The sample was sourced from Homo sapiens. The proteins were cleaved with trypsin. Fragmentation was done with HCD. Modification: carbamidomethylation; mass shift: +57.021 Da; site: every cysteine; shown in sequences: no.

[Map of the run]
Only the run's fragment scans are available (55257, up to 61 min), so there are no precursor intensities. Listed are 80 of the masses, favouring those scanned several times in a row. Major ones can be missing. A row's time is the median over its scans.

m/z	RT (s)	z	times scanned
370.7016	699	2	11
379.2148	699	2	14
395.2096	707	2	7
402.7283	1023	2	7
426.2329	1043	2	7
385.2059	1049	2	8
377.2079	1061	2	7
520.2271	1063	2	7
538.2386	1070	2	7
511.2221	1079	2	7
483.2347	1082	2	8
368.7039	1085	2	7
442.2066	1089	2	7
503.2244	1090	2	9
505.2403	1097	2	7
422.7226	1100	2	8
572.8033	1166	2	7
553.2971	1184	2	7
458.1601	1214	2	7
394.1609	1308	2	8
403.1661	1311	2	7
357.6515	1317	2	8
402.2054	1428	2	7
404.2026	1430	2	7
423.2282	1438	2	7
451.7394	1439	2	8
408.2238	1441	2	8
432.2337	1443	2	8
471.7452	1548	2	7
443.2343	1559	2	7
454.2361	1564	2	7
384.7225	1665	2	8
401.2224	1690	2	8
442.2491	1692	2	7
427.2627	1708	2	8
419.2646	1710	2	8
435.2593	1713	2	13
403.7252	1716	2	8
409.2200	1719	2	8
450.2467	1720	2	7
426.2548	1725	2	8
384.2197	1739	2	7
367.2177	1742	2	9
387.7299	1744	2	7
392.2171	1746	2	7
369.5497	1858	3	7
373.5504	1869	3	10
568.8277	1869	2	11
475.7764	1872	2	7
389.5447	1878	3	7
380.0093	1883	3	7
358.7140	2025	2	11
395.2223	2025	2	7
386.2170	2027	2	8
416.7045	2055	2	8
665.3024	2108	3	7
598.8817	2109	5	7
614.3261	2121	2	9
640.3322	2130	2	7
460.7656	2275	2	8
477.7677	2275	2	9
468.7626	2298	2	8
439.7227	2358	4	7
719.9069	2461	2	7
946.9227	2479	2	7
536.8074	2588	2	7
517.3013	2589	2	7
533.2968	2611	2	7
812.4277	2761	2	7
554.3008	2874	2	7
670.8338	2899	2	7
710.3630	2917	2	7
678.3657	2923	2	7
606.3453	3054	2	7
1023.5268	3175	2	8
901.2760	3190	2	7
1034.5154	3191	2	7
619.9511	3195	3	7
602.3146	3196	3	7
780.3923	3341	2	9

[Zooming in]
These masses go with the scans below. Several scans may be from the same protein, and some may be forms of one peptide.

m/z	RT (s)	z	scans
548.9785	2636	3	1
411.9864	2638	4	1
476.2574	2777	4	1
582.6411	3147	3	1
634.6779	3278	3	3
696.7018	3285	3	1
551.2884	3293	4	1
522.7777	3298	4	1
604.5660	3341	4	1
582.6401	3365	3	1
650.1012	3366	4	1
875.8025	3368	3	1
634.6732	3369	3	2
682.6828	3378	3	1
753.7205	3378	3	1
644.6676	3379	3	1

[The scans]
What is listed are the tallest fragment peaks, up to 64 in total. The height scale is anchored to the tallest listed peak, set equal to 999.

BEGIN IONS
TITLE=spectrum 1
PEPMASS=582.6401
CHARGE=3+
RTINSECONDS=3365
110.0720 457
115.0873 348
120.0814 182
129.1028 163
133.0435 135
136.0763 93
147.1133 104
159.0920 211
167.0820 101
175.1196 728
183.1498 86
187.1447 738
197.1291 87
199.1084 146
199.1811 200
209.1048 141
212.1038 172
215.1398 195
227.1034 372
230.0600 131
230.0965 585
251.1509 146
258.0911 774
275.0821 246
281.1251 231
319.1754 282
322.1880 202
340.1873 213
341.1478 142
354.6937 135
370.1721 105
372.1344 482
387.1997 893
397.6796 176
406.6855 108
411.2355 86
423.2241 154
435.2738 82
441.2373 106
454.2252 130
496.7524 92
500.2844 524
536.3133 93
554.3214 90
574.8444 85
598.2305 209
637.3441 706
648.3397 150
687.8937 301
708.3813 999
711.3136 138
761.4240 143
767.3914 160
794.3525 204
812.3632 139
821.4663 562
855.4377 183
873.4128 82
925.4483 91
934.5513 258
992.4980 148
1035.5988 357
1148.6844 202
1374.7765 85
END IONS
Suggested sequence: PCNPELTLIAHLPDR (confidence 0.99)
Protein: Phosphoenolpyruvate carboxykinase, cytosolic [GTP] (PCK1, P35558)
Annotated peaks: 175.1196 is y1 | 387.1997 is y3 | 500.2844 is y4 | 637.3441 is y5 | 319.1754 is y5^2 | 708.3813 is y6 | 354.6937 is y6^2 | 821.4663 is y7 | 411.2355 is y7^2 | 934.5513 is y8 | 1035.5988 is y9 | 1148.6844 is y10 | 574.8444 is y10^2 | 1374.7765 is y12 | 687.8937 is y12^2 | 258.0911 is b2 | 372.1344 is b3 | 598.2305 is b5 | 711.3136 is b6 | 812.3632 is b7 | 925.4483 is b8 | 370.1721 is y3-NH3 | 794.3525 is b7-H2O | 230.0965 is a2 | 187.1447 is LT-CO internal | 197.1291 is LT-H2O internal | 199.1084 is PE-CO internal | 209.1048 is AH internal | 212.1038 is NP internal | 215.1398 is LT internal | 227.1034 is PE internal | 251.1509 is HL internal | 275.0821 is CN internal | 322.1880 is IAH internal | 340.1873 is PEL internal | 341.1478 is NPE internal | 435.2738 is LIAH internal | 441.2373 is PELT internal | 554.3214 is PELTL internal | 110.0720 is immonium H | 133.0435 is immonium C(cam)

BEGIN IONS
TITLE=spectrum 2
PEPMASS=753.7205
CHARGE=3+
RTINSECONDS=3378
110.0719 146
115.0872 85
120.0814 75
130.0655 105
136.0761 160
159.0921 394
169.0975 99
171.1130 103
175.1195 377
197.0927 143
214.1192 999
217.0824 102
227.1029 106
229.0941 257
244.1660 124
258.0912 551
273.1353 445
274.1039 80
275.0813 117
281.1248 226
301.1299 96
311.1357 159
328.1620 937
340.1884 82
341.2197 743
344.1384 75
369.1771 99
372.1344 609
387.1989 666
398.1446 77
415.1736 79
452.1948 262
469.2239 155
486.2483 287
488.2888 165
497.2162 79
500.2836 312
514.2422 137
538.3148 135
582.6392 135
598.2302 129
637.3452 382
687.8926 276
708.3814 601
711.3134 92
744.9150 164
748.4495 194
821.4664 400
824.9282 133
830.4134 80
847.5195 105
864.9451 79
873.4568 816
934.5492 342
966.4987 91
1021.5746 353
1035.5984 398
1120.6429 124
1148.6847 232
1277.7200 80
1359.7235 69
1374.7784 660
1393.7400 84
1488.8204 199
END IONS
Against scan 1, this peptide measures about 513.24 Da heavier. Recurring here: that scan's y5, y6, y7, y8, y9, y10, y12 and y12^2.
Suggested sequence: VNNWPCNPELTLIAHLPDR (confidence 0.99)
Protein: Phosphoenolpyruvate carboxykinase, cytosolic [GTP] (PCK1, P35558)
Annotated peaks: 175.1195 is y1 | 387.1989 is y3 | 500.2836 is y4 | 637.3452 is y5 | 708.3814 is y6 | 821.4664 is y7 | 934.5492 is y8 | 1035.5984 is y9 | 1148.6847 is y10 | 1277.7200 is y11 | 1374.7784 is y12 | 687.8926 is y12^2 | 1488.8204 is y13 | 744.9150 is y13^2 | 824.9282 is y14^2 | 873.4568 is y15^2 | 966.4987 is y16^2 | 214.1192 is b2 | 328.1620 is b3 | 514.2422 is b4 | 864.9451 is y15-NH3^2 | 197.0927 is b2-NH3 | 311.1357 is b3-NH3 | 497.2162 is b4-NH3 | 486.2483 is a4 | 227.1029 is PE internal | 229.0941 is NN internal | 258.0912 is PC internal | 273.1353 is NW-CO internal | 275.0813 is CN internal | 301.1299 is NW internal | 340.1884 is PEL internal | 372.1344 is PCN internal | 415.1736 is NNW internal | 598.2302 is PCNPE internal | 711.3134 is PCNPEL internal | 110.0719 is immonium H | 159.0921 is immonium W

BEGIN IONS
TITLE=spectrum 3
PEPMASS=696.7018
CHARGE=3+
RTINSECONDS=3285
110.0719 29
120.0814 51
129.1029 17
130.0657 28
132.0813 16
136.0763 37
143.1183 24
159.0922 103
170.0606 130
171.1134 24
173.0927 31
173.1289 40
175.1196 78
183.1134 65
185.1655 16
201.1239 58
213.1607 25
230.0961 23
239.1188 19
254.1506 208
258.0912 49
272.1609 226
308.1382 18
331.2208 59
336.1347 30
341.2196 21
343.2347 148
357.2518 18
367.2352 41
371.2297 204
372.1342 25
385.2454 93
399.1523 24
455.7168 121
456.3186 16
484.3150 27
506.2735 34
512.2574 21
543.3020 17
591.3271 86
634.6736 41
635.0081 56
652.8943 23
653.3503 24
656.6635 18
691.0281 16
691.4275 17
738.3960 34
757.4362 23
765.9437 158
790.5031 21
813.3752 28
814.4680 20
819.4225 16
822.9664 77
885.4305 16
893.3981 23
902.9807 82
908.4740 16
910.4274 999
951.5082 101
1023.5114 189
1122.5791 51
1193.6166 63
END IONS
Suggested sequence: WPCNPELTLIAHLPDRR (confidence 0.99)
Protein: Phosphoenolpyruvate carboxykinase, cytosolic [GTP] (PCK1, P35558)
Annotated peaks: 175.1196 is y1 | 331.2208 is y2 | 543.3020 is y4 | 652.8943 is y11^2 | 765.9437 is y13^2 | 822.9664 is y14^2 | 902.9807 is y15^2 | 951.5082 is y16^2 | 634.6736 is y16^3 | 757.4362 is y13-NH3^2 | 691.0281 is prec-NH3^3 | 110.0719 is immonium H | 159.0922 is immonium W | 635.0081 is y16^3 M+1

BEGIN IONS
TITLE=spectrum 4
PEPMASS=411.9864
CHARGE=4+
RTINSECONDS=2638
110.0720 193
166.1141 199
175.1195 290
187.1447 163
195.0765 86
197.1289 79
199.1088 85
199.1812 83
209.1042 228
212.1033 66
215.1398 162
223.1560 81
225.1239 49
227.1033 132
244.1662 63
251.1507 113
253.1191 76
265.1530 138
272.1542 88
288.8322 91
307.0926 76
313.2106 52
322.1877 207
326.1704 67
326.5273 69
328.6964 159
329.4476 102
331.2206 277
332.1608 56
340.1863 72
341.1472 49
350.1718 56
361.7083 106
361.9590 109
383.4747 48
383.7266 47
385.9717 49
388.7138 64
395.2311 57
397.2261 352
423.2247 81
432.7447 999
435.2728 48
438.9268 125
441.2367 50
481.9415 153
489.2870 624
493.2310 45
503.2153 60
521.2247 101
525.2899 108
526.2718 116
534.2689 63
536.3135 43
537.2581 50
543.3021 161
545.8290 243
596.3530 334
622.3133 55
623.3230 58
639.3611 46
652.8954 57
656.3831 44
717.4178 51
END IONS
Compared with scan 3, the neutral mass is about 443.17 Da lighter. The peaks in common include scan 3's y1, y2, y4 and y11^2.
Suggested sequence: NPELTLIAHLPDRR (confidence 0.99)
Protein: Phosphoenolpyruvate carboxykinase, cytosolic [GTP] (PCK1, P35558)
Annotated peaks: 175.1195 is y1 | 331.2206 is y2 | 166.1141 is y2^2 | 543.3021 is y4 | 272.1542 is y4^2 | 656.3831 is y5 | 328.6964 is y5^2 | 397.2261 is y6^2 | 265.1530 is y6^3 | 432.7447 is y7^2 | 288.8322 is y7^3 | 489.2870 is y8^2 | 326.5273 is y8^3 | 545.8290 is y9^2 | 596.3530 is y10^2 | 652.8954 is y11^2 | 717.4178 is y12^2 | 383.4747 is y13^4 | 212.1033 is b2 | 341.1472 is b3 | 313.2106 is y2-H2O | 525.2899 is y4-H2O | 526.2718 is y4-NH3 | 639.3611 is y5-NH3 | 388.7138 is y6-NH3^2 | 195.0765 is b2-NH3 | 187.1447 is LT-CO internal | 197.1289 is LT-H2O internal | 199.1088 is PE-CO internal | 209.1042 is AH internal | 215.1398 is LT internal | 223.1560 is HL-CO internal | 227.1033 is PE internal | 251.1507 is HL internal | 322.1877 is IAH internal | 326.1704 is LPD internal | 340.1863 is PEL internal | 435.2728 is LIAH internal | 441.2367 is PELT internal | 110.0720 is immonium H | 383.7266 is y13^4 M+1

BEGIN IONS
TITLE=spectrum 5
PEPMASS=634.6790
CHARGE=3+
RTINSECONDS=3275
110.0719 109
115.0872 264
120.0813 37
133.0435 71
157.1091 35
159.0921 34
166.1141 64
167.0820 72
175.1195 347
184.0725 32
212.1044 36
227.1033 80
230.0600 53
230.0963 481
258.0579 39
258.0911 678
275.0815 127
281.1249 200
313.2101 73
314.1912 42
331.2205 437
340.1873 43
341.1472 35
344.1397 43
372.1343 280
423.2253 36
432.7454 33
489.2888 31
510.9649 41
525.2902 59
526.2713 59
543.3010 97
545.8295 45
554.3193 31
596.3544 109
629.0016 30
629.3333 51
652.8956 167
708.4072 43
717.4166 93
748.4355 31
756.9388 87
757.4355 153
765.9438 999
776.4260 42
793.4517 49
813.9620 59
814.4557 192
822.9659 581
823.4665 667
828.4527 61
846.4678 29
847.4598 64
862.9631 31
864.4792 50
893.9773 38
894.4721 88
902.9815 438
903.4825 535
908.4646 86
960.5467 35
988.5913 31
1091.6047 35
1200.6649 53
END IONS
Against scan 1, the neutral mass is about 156.12 Da heavier. Shared peaks include that scan's b2, b3 and y1. Moved by the same mass, divided by the ion's charge: that scan's y5 to 793.4517 (y6 here), y6 to 864.4792 (y7 here), y6^2 to 432.7454 (y7^2 here), y7^2 to 489.2888 (y8^2 here), y10^2 to 652.8956 (y11^2 here).
Suggested sequence: PCNPELTLIAHLPDRR (confidence 0.90)
Protein: Phosphoenolpyruvate carboxykinase, cytosolic [GTP] (PCK1, P35558)
Annotated peaks: 175.1195 is y1 | 331.2205 is y2 | 166.1141 is y2^2 | 543.3010 is y4 | 793.4517 is y6 | 864.4792 is y7 | 432.7454 is y7^2 | 489.2888 is y8^2 | 545.8295 is y9^2 | 596.3544 is y10^2 | 652.8956 is y11^2 | 717.4166 is y12^2 | 765.9438 is y13^2 | 510.9649 is y13^3 | 822.9659 is y14^2 | 902.9815 is y15^2 | 258.0911 is b2 | 372.1343 is b3 | 157.1091 is y1-H2O | 313.2101 is y2-H2O | 314.1912 is y2-NH3 | 525.2902 is y4-H2O | 526.2713 is y4-NH3 | 776.4260 is y6-NH3 | 846.4678 is y7-H2O | 847.4598 is y7-NH3 | 960.5467 is y8-NH3 | 708.4072 is y12-H2O^2 | 756.9388 is y13-H2O^2 | 757.4355 is y13-NH3^2 | 813.9620 is y14-H2O^2 | 814.4557 is y14-NH3^2 | 893.9773 is y15-H2O^2 | 894.4721 is y15-NH3^2 | 230.0963 is a2 | 344.1397 is a3 | 629.0016 is prec-NH3^3 | 212.1044 is NP internal | 227.1033 is PE internal | 275.0815 is CN internal | 340.1873 is PEL internal | 341.1472 is NPE internal | 554.3193 is PELTL internal | 110.0719 is immonium H | 133.0435 is immonium C(cam) | 629.3333 is prec-NH3^3 M+1 | 823.4665 is y14^2 M+1 | 903.4825 is y15^2 M+1

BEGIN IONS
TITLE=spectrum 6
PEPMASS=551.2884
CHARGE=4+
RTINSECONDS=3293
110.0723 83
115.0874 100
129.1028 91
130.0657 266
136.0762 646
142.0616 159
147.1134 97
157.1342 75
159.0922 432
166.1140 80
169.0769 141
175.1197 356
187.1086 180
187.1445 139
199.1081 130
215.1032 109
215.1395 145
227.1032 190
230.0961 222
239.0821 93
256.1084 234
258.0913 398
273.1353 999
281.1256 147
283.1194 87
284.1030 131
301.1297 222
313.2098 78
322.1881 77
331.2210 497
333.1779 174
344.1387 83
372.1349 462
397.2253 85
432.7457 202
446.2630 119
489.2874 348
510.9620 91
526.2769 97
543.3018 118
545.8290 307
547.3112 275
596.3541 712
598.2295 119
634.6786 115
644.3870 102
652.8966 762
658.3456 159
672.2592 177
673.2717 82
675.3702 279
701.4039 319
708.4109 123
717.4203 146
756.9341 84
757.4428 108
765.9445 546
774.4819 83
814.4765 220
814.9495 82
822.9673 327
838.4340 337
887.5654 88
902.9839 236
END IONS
Against scan 3, the neutral mass is about 114.04 Da heavier. Shared peaks include that scan's y1, y2, y4, y11^2, y13^2, y14^2, y15^2 and y16^3.
Suggested sequence: NWPCNPELTLIAHLPDRR (confidence 0.99)
Protein: Phosphoenolpyruvate carboxykinase, cytosolic [GTP] (PCK1, P35558)
Annotated peaks: 175.1197 is y1 | 331.2210 is y2 | 166.1140 is y2^2 | 543.3018 is y4 | 397.2253 is y6^2 | 432.7457 is y7^2 | 489.2874 is y8^2 | 545.8290 is y9^2 | 596.3541 is y10^2 | 652.8966 is y11^2 | 717.4203 is y12^2 | 765.9445 is y13^2 | 510.9620 is y13^3 | 822.9673 is y14^2 | 902.9839 is y15^2 | 634.6786 is y16^3 | 301.1297 is b2 | 672.2592 is b5 | 313.2098 is y2-H2O | 526.2769 is y4-NH3 | 644.3870 is y11-NH3^2 | 708.4109 is y12-H2O^2 | 756.9341 is y13-H2O^2 | 283.1194 is b2-H2O | 284.1030 is b2-NH3 | 273.1353 is a2 | 187.1445 is LT-CO internal | 199.1081 is PE-CO internal | 215.1395 is LT internal | 227.1032 is PE internal | 230.0961 is PC-CO internal | 258.0913 is PC internal | 322.1881 is IAH internal | 372.1349 is PCN internal | 598.2295 is PCNPE internal | 110.0723 is immonium H | 159.0922 is immonium W | 757.4428 is y13-H2O^2 M+1

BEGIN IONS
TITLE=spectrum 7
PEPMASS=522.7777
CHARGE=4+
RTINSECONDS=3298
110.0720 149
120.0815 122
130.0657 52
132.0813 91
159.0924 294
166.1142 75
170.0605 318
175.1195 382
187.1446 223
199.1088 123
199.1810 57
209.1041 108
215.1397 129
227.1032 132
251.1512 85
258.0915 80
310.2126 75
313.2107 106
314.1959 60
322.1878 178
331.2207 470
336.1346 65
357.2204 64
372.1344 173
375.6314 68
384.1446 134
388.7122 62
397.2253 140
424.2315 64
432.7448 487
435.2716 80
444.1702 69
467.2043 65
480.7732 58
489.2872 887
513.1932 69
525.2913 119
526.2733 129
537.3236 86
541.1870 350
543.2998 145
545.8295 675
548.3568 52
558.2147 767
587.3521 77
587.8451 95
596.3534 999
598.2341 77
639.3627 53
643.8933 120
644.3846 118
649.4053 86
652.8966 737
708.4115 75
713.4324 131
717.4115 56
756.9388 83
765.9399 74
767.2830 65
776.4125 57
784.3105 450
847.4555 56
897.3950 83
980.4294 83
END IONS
Same neutral mass as scan 3, in a different charge state and at about the same time. Shared peaks include scan 3's y1, y2, y4, y11^2 and y13^2.
Suggested sequence: WPCNPELTLIAHLPDRR (confidence 0.98)
Protein: Phosphoenolpyruvate carboxykinase, cytosolic [GTP] (PCK1, P35558)
Annotated peaks: 175.1195 is y1 | 331.2207 is y2 | 166.1142 is y2^2 | 543.2998 is y4 | 397.2253 is y6^2 | 432.7448 is y7^2 | 489.2872 is y8^2 | 545.8295 is y9^2 | 596.3534 is y10^2 | 652.8966 is y11^2 | 717.4115 is y12^2 | 765.9399 is y13^2 | 444.1702 is b3 | 558.2147 is b4 | 784.3105 is b6 | 897.3950 is b7 | 313.2107 is y2-H2O | 314.1959 is y2-NH3 | 525.2913 is y4-H2O | 526.2733 is y4-NH3 | 639.3627 is y5-NH3 | 776.4125 is y6-NH3 | 388.7122 is y6-NH3^2 | 847.4555 is y7-NH3 | 424.2315 is y7-NH3^2 | 480.7732 is y8-NH3^2 | 587.3521 is y10-H2O^2 | 587.8451 is y10-NH3^2 | 643.8933 is y11-H2O^2 | 644.3846 is y11-NH3^2 | 708.4115 is y12-H2O^2 | 756.9388 is y13-H2O^2 | 541.1870 is b4-NH3 | 767.2830 is b6-NH3 | 980.4294 is b8-H2O | 187.1446 is LT-CO internal | 199.1088 is PE-CO internal | 209.1041 is AH internal | 215.1397 is LT internal | 227.1032 is PE internal | 251.1512 is HL internal | 258.0915 is PC internal | 322.1878 is IAH internal | 372.1344 is PCN internal | 435.2716 is LIAH internal | 598.2341 is PCNPE internal | 110.0720 is immonium H | 159.0924 is immonium W

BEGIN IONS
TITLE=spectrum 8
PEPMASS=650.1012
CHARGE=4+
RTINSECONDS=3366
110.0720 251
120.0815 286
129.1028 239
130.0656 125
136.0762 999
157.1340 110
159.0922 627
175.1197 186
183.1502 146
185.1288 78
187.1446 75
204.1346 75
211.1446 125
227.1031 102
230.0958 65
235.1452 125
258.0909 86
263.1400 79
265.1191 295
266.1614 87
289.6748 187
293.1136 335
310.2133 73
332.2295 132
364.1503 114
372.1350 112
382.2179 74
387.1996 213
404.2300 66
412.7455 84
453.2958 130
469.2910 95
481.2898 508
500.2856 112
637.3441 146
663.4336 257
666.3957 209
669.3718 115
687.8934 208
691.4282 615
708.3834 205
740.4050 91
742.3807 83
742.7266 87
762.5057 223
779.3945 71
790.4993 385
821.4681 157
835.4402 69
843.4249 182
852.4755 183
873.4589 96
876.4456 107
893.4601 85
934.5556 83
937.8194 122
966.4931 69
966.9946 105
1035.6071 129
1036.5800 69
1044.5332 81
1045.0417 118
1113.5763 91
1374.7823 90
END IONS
Compared with scan 2, this peptide measures about 338.24 Da heavier. Recurring here: scan 2's y6, y7, y8, y9, y12, y12^2, y15^2 and y16^2. Moved by the same mass: that scan's b3 to 666.3957 (b6 here), b4 to 852.4755 (b7 here).
Suggested sequence: KPLVNNWPCNPELTLIAHLPDR (confidence 0.99)
Protein: Phosphoenolpyruvate carboxykinase, cytosolic [GTP] (PCK1, P35558)
Annotated peaks: 175.1197 is y1 | 387.1996 is y3 | 500.2856 is y4 | 637.3441 is y5 | 708.3834 is y6 | 821.4681 is y7 | 934.5556 is y8 | 1035.6071 is y9 | 1374.7823 is y12 | 687.8934 is y12^2 | 873.4589 is y15^2 | 966.4931 is y16^2 | 666.3957 is b6 | 852.4755 is b7 | 211.1446 is b4-NH3^2 | 310.2133 is PLV internal | 372.1350 is PCN internal | 110.0720 is immonium H | 159.0922 is immonium W | 966.9946 is y16^2 M+1

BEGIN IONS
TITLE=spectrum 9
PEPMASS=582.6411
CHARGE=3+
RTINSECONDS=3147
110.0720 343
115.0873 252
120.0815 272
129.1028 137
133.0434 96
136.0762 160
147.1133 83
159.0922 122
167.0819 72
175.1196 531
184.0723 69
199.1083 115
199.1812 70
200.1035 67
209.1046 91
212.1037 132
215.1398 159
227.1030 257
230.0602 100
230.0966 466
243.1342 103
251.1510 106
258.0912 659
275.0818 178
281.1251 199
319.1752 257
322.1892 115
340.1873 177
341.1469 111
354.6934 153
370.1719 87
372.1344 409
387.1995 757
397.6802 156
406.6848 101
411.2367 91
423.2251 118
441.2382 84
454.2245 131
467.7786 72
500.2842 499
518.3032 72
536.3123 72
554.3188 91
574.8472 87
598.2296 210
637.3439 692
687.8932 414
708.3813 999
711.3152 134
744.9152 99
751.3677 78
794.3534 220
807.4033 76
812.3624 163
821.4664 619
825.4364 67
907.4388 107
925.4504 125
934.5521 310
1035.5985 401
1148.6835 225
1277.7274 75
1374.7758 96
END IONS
Same precursor as scan 1, but 4 min earlier. Recurring here: that scan's y7, y7^2, y8, y9, y10, y10^2, y12 and y12^2.
Suggested sequence: PCNPELTLIAHLPDR (confidence 0.99)
Protein: Phosphoenolpyruvate carboxykinase, cytosolic [GTP] (PCK1, P35558)
Annotated peaks: 175.1196 is y1 | 387.1995 is y3 | 500.2842 is y4 | 637.3439 is y5 | 319.1752 is y5^2 | 708.3813 is y6 | 354.6934 is y6^2 | 821.4664 is y7 | 411.2367 is y7^2 | 934.5521 is y8 | 467.7786 is y8^2 | 1035.5985 is y9 | 518.3032 is y9^2 | 1148.6835 is y10 | 574.8472 is y10^2 | 1277.7274 is y11 | 1374.7758 is y12 | 687.8932 is y12^2 | 744.9152 is y13^2 | 258.0912 is b2 | 372.1344 is b3 | 598.2296 is b5 | 711.3152 is b6 | 812.3624 is b7 | 925.4504 is b8 | 370.1719 is y3-NH3 | 794.3534 is b7-H2O | 907.4388 is b8-H2O | 230.0966 is a2 | 199.1083 is PE-CO internal | 209.1046 is AH internal | 212.1037 is NP internal | 215.1398 is LT internal | 227.1030 is PE internal | 243.1342 is EL internal | 251.1510 is HL internal | 275.0818 is CN internal | 322.1892 is IAH internal | 340.1873 is PEL internal | 341.1469 is NPE internal | 441.2382 is PELT internal | 554.3188 is PELTL internal | 110.0720 is immonium H | 133.0434 is immonium C(cam)

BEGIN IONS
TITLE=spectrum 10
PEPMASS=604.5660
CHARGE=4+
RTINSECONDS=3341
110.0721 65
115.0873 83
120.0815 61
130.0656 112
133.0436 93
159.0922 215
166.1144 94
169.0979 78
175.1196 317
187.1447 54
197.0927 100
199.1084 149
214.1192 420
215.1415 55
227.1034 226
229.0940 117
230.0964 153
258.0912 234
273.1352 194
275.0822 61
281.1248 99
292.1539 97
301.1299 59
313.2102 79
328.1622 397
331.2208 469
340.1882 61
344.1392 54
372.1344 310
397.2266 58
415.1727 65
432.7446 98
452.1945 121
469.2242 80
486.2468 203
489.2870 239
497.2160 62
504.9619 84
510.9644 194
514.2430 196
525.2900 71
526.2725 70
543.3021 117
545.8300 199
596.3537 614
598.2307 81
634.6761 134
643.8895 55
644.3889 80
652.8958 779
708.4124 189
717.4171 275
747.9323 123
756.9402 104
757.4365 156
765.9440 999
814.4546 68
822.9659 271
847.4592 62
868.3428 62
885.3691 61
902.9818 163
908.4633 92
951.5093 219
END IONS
Compared with scan 2, this peptide measures about 156.10 Da heavier. The peaks in common include that scan's b2, b3, b4 and y1. Shifted by that mass, divided by the ion's charge: that scan's y3 to 543.3021 (y4 here), y12^2 to 765.9440 (y13^2 here), y13^2 to 822.9659 (y14^2 here), y14^2 to 902.9818 (y15^2 here), y15^2 to 951.5093 (y16^2 here).
Suggested sequence: VNNWPCNPELTLIAHLPDRR (confidence 0.99)
Protein: Phosphoenolpyruvate carboxykinase, cytosolic [GTP] (PCK1, P35558)
Annotated peaks: 175.1196 is y1 | 331.2208 is y2 | 166.1144 is y2^2 | 543.3021 is y4 | 397.2266 is y6^2 | 432.7446 is y7^2 | 489.2870 is y8^2 | 545.8300 is y9^2 | 596.3537 is y10^2 | 652.8958 is y11^2 | 717.4171 is y12^2 | 765.9440 is y13^2 | 510.9644 is y13^3 | 822.9659 is y14^2 | 902.9818 is y15^2 | 951.5093 is y16^2 | 634.6761 is y16^3 | 214.1192 is b2 | 328.1622 is b3 | 514.2430 is b4 | 885.3691 is b7 | 313.2102 is y2-H2O | 525.2900 is y4-H2O | 526.2725 is y4-NH3 | 847.4592 is y7-NH3 | 643.8895 is y11-H2O^2 | 644.3889 is y11-NH3^2 | 708.4124 is y12-H2O^2 | 756.9402 is y13-H2O^2 | 757.4365 is y13-NH3^2 | 814.4546 is y14-NH3^2 | 197.0927 is b2-NH3 | 497.2160 is b4-NH3 | 868.3428 is b7-NH3 | 486.2468 is a4 | 187.1447 is LT-CO internal | 199.1084 is PE-CO internal | 215.1415 is LT internal | 227.1034 is PE internal | 229.0940 is NN internal | 230.0964 is PC-CO internal | 258.0912 is PC internal | 273.1352 is NW-CO internal | 275.0822 is CN internal | 301.1299 is NW internal | 340.1882 is PEL internal | 372.1344 is PCN internal | 415.1727 is NNW internal | 598.2307 is PCNPE internal | 110.0721 is immonium H | 133.0436 is immonium C(cam) | 159.0922 is immonium W

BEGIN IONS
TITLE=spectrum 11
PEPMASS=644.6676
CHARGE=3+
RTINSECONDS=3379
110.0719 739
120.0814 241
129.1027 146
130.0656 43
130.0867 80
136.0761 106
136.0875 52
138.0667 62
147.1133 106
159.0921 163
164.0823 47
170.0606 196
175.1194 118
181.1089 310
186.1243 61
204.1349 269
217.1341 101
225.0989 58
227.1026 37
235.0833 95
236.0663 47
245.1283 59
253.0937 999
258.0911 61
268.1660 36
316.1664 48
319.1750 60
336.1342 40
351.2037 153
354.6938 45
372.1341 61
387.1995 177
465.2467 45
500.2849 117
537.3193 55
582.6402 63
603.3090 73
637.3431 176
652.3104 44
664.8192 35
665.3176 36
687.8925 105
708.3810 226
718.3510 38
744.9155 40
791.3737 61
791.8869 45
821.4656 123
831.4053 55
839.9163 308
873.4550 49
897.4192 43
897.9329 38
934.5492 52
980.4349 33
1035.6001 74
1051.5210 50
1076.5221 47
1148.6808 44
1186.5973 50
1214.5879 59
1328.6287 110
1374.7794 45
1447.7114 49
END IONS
Compared with scan 7, this peptide measures about 156.10 Da lighter. The peaks in common include that scan's y1. Moved by the same mass, divided by the ion's charge: scan 7's y4 to 387.1995 (y3 here), y6^2 to 319.1750 (y5^2 here), y7^2 to 354.6938 (y6^2 here), y13^2 to 687.8925 (y12^2 here).
Suggested sequence: WPCNPELTLIAHLPDR (confidence 0.99)
Protein: Phosphoenolpyruvate carboxykinase, cytosolic [GTP] (PCK1, P35558)
Annotated peaks: 175.1194 is y1 | 387.1995 is y3 | 500.2849 is y4 | 637.3431 is y5 | 319.1750 is y5^2 | 708.3810 is y6 | 354.6938 is y6^2 | 821.4656 is y7 | 934.5492 is y8 | 1035.6001 is y9 | 1148.6808 is y10 | 1374.7794 is y12 | 687.8925 is y12^2 | 744.9155 is y13^2 | 873.4550 is y15^2 | 582.6402 is y15^3 | 980.4349 is b8-H2O | 372.1341 is PCN internal | 110.0719 is immonium H | 159.0921 is immonium W

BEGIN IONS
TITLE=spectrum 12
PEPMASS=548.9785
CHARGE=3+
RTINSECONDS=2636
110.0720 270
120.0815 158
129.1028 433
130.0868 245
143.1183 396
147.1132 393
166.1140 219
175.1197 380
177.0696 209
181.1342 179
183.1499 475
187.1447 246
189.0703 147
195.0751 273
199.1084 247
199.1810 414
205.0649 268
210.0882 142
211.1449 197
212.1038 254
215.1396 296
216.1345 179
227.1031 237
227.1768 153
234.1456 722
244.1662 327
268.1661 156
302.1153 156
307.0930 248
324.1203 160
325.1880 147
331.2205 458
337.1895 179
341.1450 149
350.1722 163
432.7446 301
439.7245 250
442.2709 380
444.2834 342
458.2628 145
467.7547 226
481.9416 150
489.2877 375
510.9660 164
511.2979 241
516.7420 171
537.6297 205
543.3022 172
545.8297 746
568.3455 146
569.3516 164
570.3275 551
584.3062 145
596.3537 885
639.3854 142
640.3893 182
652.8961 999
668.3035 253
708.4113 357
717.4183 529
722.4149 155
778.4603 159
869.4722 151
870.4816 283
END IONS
Same neutral mass as scan 4, at another charge and at about the same time. Recurring here: scan 4's y2^2, y4, y7^2, y8^2, y9^2, y10^2, y11^2 and y12^2.
Suggested sequence: NPELTLIAHLPDRR (confidence 0.99)
Protein: Phosphoenolpyruvate carboxykinase, cytosolic [GTP] (PCK1, P35558)
Annotated peaks: 175.1197 is y1 | 331.2205 is y2 | 166.1140 is y2^2 | 543.3022 is y4 | 432.7446 is y7^2 | 489.2877 is y8^2 | 545.8297 is y9^2 | 596.3537 is y10^2 | 652.8961 is y11^2 | 717.4183 is y12^2 | 510.9660 is y13^3 | 212.1038 is b2 | 341.1450 is b3 | 708.4113 is y12-H2O^2 | 195.0751 is b2-NH3 | 324.1203 is b3-NH3 | 110.0720 is immonium H | 511.2979 is y13^3 M+1

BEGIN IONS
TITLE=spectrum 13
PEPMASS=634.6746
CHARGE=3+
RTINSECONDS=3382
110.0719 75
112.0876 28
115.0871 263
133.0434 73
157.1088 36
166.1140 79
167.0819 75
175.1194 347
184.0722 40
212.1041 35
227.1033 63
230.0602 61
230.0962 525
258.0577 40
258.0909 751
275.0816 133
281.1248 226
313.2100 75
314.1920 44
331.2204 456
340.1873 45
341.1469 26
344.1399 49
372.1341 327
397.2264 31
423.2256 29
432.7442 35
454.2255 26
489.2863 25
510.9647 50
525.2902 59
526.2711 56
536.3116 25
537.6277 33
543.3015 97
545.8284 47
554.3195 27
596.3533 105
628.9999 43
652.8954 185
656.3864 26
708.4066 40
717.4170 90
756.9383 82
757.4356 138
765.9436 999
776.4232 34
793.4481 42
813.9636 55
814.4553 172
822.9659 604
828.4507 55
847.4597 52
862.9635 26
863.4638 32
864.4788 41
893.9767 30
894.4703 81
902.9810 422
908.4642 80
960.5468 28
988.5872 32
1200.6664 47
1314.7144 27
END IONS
The same precursor as scan 5, but 2 min later. The peaks in common include that scan's y9^2, y10^2, y11^2, y12^2, y13^2, y13^3, y14^2 and y15^2.
Suggested sequence: PCNPELTLIAHLPDRR (confidence 0.99)
Protein: Phosphoenolpyruvate carboxykinase, cytosolic [GTP] (PCK1, P35558)
Annotated peaks: 175.1194 is y1 | 331.2204 is y2 | 166.1140 is y2^2 | 543.3015 is y4 | 656.3864 is y5 | 793.4481 is y6 | 397.2264 is y6^2 | 864.4788 is y7 | 432.7442 is y7^2 | 489.2863 is y8^2 | 545.8284 is y9^2 | 596.3533 is y10^2 | 652.8954 is y11^2 | 717.4170 is y12^2 | 765.9436 is y13^2 | 510.9647 is y13^3 | 822.9659 is y14^2 | 902.9810 is y15^2 | 258.0909 is b2 | 372.1341 is b3 | 157.1088 is y1-H2O | 313.2100 is y2-H2O | 314.1920 is y2-NH3 | 525.2902 is y4-H2O | 526.2711 is y4-NH3 | 776.4232 is y6-NH3 | 847.4597 is y7-NH3 | 960.5468 is y8-NH3 | 708.4066 is y12-H2O^2 | 756.9383 is y13-H2O^2 | 757.4356 is y13-NH3^2 | 813.9636 is y14-H2O^2 | 814.4553 is y14-NH3^2 | 893.9767 is y15-H2O^2 | 894.4703 is y15-NH3^2 | 230.0962 is a2 | 344.1399 is a3 | 628.9999 is prec-NH3^3 | 212.1041 is NP internal | 227.1033 is PE internal | 275.0816 is CN internal | 340.1873 is PEL internal | 341.1469 is NPE internal | 554.3195 is PELTL internal | 110.0719 is immonium H | 112.0876 is immonium R-NH3 | 133.0434 is immonium C(cam)

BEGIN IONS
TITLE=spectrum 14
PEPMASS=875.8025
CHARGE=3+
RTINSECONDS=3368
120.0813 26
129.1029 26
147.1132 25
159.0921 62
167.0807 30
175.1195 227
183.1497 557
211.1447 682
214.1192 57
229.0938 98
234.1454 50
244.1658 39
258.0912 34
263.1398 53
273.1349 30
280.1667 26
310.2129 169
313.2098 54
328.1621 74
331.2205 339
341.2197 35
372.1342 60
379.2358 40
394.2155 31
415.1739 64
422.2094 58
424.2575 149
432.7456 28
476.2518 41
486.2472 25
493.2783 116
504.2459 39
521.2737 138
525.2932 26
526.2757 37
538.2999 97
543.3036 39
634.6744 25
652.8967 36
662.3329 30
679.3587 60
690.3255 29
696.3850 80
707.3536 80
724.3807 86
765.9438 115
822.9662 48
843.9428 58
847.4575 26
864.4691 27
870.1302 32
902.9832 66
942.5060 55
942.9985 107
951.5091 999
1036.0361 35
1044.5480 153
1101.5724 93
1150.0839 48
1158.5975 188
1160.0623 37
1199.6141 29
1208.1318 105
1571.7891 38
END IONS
Compared with scan 10, the neutral mass is about 210.15 Da heavier. The peaks in common include that scan's y2, y4, y7^2, y11^2, y13^2, y14^2, y15^2 and y16^2. Moved by the same mass: that scan's b3 to 538.2999 (b5 here), b4 to 724.3807 (b6 here).
Suggested sequence: PLVNNWPCNPELTLIAHLPDRR (confidence 0.99)
Protein: Phosphoenolpyruvate carboxykinase, cytosolic [GTP] (PCK1, P35558)
Annotated peaks: 175.1195 is y1 | 331.2205 is y2 | 543.3036 is y4 | 432.7456 is y7^2 | 652.8967 is y11^2 | 765.9438 is y13^2 | 822.9662 is y14^2 | 902.9832 is y15^2 | 951.5091 is y16^2 | 1044.5480 is y17^2 | 1101.5724 is y18^2 | 1158.5975 is y19^2 | 1208.1318 is y20^2 | 211.1447 is b2 | 310.2129 is b3 | 424.2575 is b4 | 538.2999 is b5 | 724.3807 is b6 | 313.2098 is y2-H2O | 525.2932 is y4-H2O | 526.2757 is y4-NH3 | 847.4575 is y7-NH3 | 942.5060 is y16-H2O^2 | 942.9985 is y16-NH3^2 | 1036.0361 is y17-NH3^2 | 1150.0839 is y19-NH3^2 | 1199.6141 is y20-NH3^2 | 521.2737 is b5-NH3 | 707.3536 is b6-NH3 | 183.1497 is a2 | 696.3850 is a6 | 870.1302 is prec-NH3^3 | 214.1192 is VN internal | 229.0938 is NN internal | 258.0912 is PC internal | 328.1621 is VNN internal | 372.1342 is PCN internal | 415.1739 is NNW internal | 159.0921 is immonium W

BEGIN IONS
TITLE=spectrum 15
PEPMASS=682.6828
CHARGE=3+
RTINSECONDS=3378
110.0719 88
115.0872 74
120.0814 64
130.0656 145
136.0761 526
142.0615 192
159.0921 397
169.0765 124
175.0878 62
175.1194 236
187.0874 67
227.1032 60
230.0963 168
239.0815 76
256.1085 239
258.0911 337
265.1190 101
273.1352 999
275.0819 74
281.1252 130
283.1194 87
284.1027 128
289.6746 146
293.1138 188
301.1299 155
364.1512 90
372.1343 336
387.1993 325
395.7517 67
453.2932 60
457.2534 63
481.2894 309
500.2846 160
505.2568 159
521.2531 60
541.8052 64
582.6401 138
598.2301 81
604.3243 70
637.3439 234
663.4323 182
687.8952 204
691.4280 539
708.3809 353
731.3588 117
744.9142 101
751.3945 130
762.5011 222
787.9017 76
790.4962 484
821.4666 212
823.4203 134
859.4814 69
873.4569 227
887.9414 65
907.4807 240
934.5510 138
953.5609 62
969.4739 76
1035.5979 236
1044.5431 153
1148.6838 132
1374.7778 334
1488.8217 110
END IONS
Compared with scan 11, this peptide measures about 114.05 Da heavier. Recurring here: scan 11's y8, y9, y10, y12, y12^2, y13^2, y15^2 and y15^3.
Suggested sequence: NWPCNPELTLIAHLPDR (confidence 0.99)
Protein: Phosphoenolpyruvate carboxykinase, cytosolic [GTP] (PCK1, P35558)
Annotated peaks: 175.1194 is y1 | 387.1993 is y3 | 500.2846 is y4 | 637.3439 is y5 | 708.3809 is y6 | 821.4666 is y7 | 934.5510 is y8 | 1035.5979 is y9 | 1148.6838 is y10 | 1374.7778 is y12 | 687.8952 is y12^2 | 1488.8217 is y13 | 744.9142 is y13^2 | 873.4569 is y15^2 | 582.6401 is y15^3 | 301.1299 is b2 | 283.1194 is b2-H2O | 284.1027 is b2-NH3 | 273.1352 is a2 | 227.1032 is PE internal | 230.0963 is PC-CO internal | 258.0911 is PC internal | 275.0819 is CN internal | 372.1343 is PCN internal | 598.2301 is PCNPE internal | 110.0719 is immonium H | 159.0921 is immonium W

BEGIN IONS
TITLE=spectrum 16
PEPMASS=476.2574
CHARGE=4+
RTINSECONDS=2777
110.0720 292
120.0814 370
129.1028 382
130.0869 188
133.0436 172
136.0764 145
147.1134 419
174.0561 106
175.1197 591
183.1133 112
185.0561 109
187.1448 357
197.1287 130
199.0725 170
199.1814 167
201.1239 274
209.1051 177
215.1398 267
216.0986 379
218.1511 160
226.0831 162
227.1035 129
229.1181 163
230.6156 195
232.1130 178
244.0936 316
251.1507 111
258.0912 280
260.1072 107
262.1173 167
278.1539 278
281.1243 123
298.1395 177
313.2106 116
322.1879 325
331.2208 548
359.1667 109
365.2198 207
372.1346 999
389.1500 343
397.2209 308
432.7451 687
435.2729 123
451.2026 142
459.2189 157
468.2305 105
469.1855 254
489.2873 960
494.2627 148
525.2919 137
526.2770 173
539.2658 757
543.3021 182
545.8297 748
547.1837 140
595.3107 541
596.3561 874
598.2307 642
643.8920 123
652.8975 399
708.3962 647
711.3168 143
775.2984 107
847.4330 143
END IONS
The same neutral mass as scan 13, in a different charge state, but 10 min earlier. The peaks in common include scan 13's y1, y2, y4, y7^2, y8^2, y9^2, y10^2 and y11^2.
Suggested sequence: PCNPELTLIAHLPDRR (confidence 0.99)
Protein: Phosphoenolpyruvate carboxykinase, cytosolic [GTP] (PCK1, P35558)
Annotated peaks: 175.1197 is y1 | 331.2208 is y2 | 543.3021 is y4 | 432.7451 is y7^2 | 489.2873 is y8^2 | 545.8297 is y9^2 | 596.3561 is y10^2 | 652.8975 is y11^2 | 258.0912 is b2 | 372.1346 is b3 | 469.1855 is b4 | 598.2307 is b5 | 711.3168 is b6 | 313.2106 is y2-H2O | 525.2919 is y4-H2O | 526.2770 is y4-NH3 | 643.8920 is y11-H2O^2 | 187.1448 is LT-CO internal | 197.1287 is LT-H2O internal | 209.1051 is AH internal | 215.1398 is LT internal | 227.1035 is PE internal | 251.1507 is HL internal | 322.1879 is IAH internal | 435.2729 is LIAH internal | 110.0720 is immonium H | 133.0436 is immonium C(cam)

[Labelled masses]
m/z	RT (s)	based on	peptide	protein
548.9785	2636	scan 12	NPELTLIAHLPDRR	PCK1
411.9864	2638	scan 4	NPELTLIAHLPDRR	PCK1
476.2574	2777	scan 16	PCNPELTLIAHLPDRR	PCK1
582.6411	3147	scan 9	PCNPELTLIAHLPDR	PCK1
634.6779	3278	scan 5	PCNPELTLIAHLPDRR	PCK1
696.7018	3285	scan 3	WPCNPELTLIAHLPDRR	PCK1
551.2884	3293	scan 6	NWPCNPELTLIAHLPDRR	PCK1
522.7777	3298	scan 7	WPCNPELTLIAHLPDRR	PCK1
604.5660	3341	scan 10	VNNWPCNPELTLIAHLPDRR	PCK1
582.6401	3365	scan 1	PCNPELTLIAHLPDR	PCK1
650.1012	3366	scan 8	KPLVNNWPCNPELTLIAHLPDR	PCK1
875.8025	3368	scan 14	PLVNNWPCNPELTLIAHLPDRR	PCK1
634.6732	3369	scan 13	PCNPELTLIAHLPDRR	PCK1
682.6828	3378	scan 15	NWPCNPELTLIAHLPDR	PCK1
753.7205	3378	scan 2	VNNWPCNPELTLIAHLPDR	PCK1
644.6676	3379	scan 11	WPCNPELTLIAHLPDR	PCK1

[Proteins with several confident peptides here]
- Scans 1, 2, 3, 4, 5, 6, 7, 8, 9, 10, 11, 12, 13, 14, 15 and 16: 11 peptides of Phosphoenolpyruvate carboxykinase, cytosolic [GTP] (PCK1, P35558). These scans cover residues 204-226 of its 622 residues.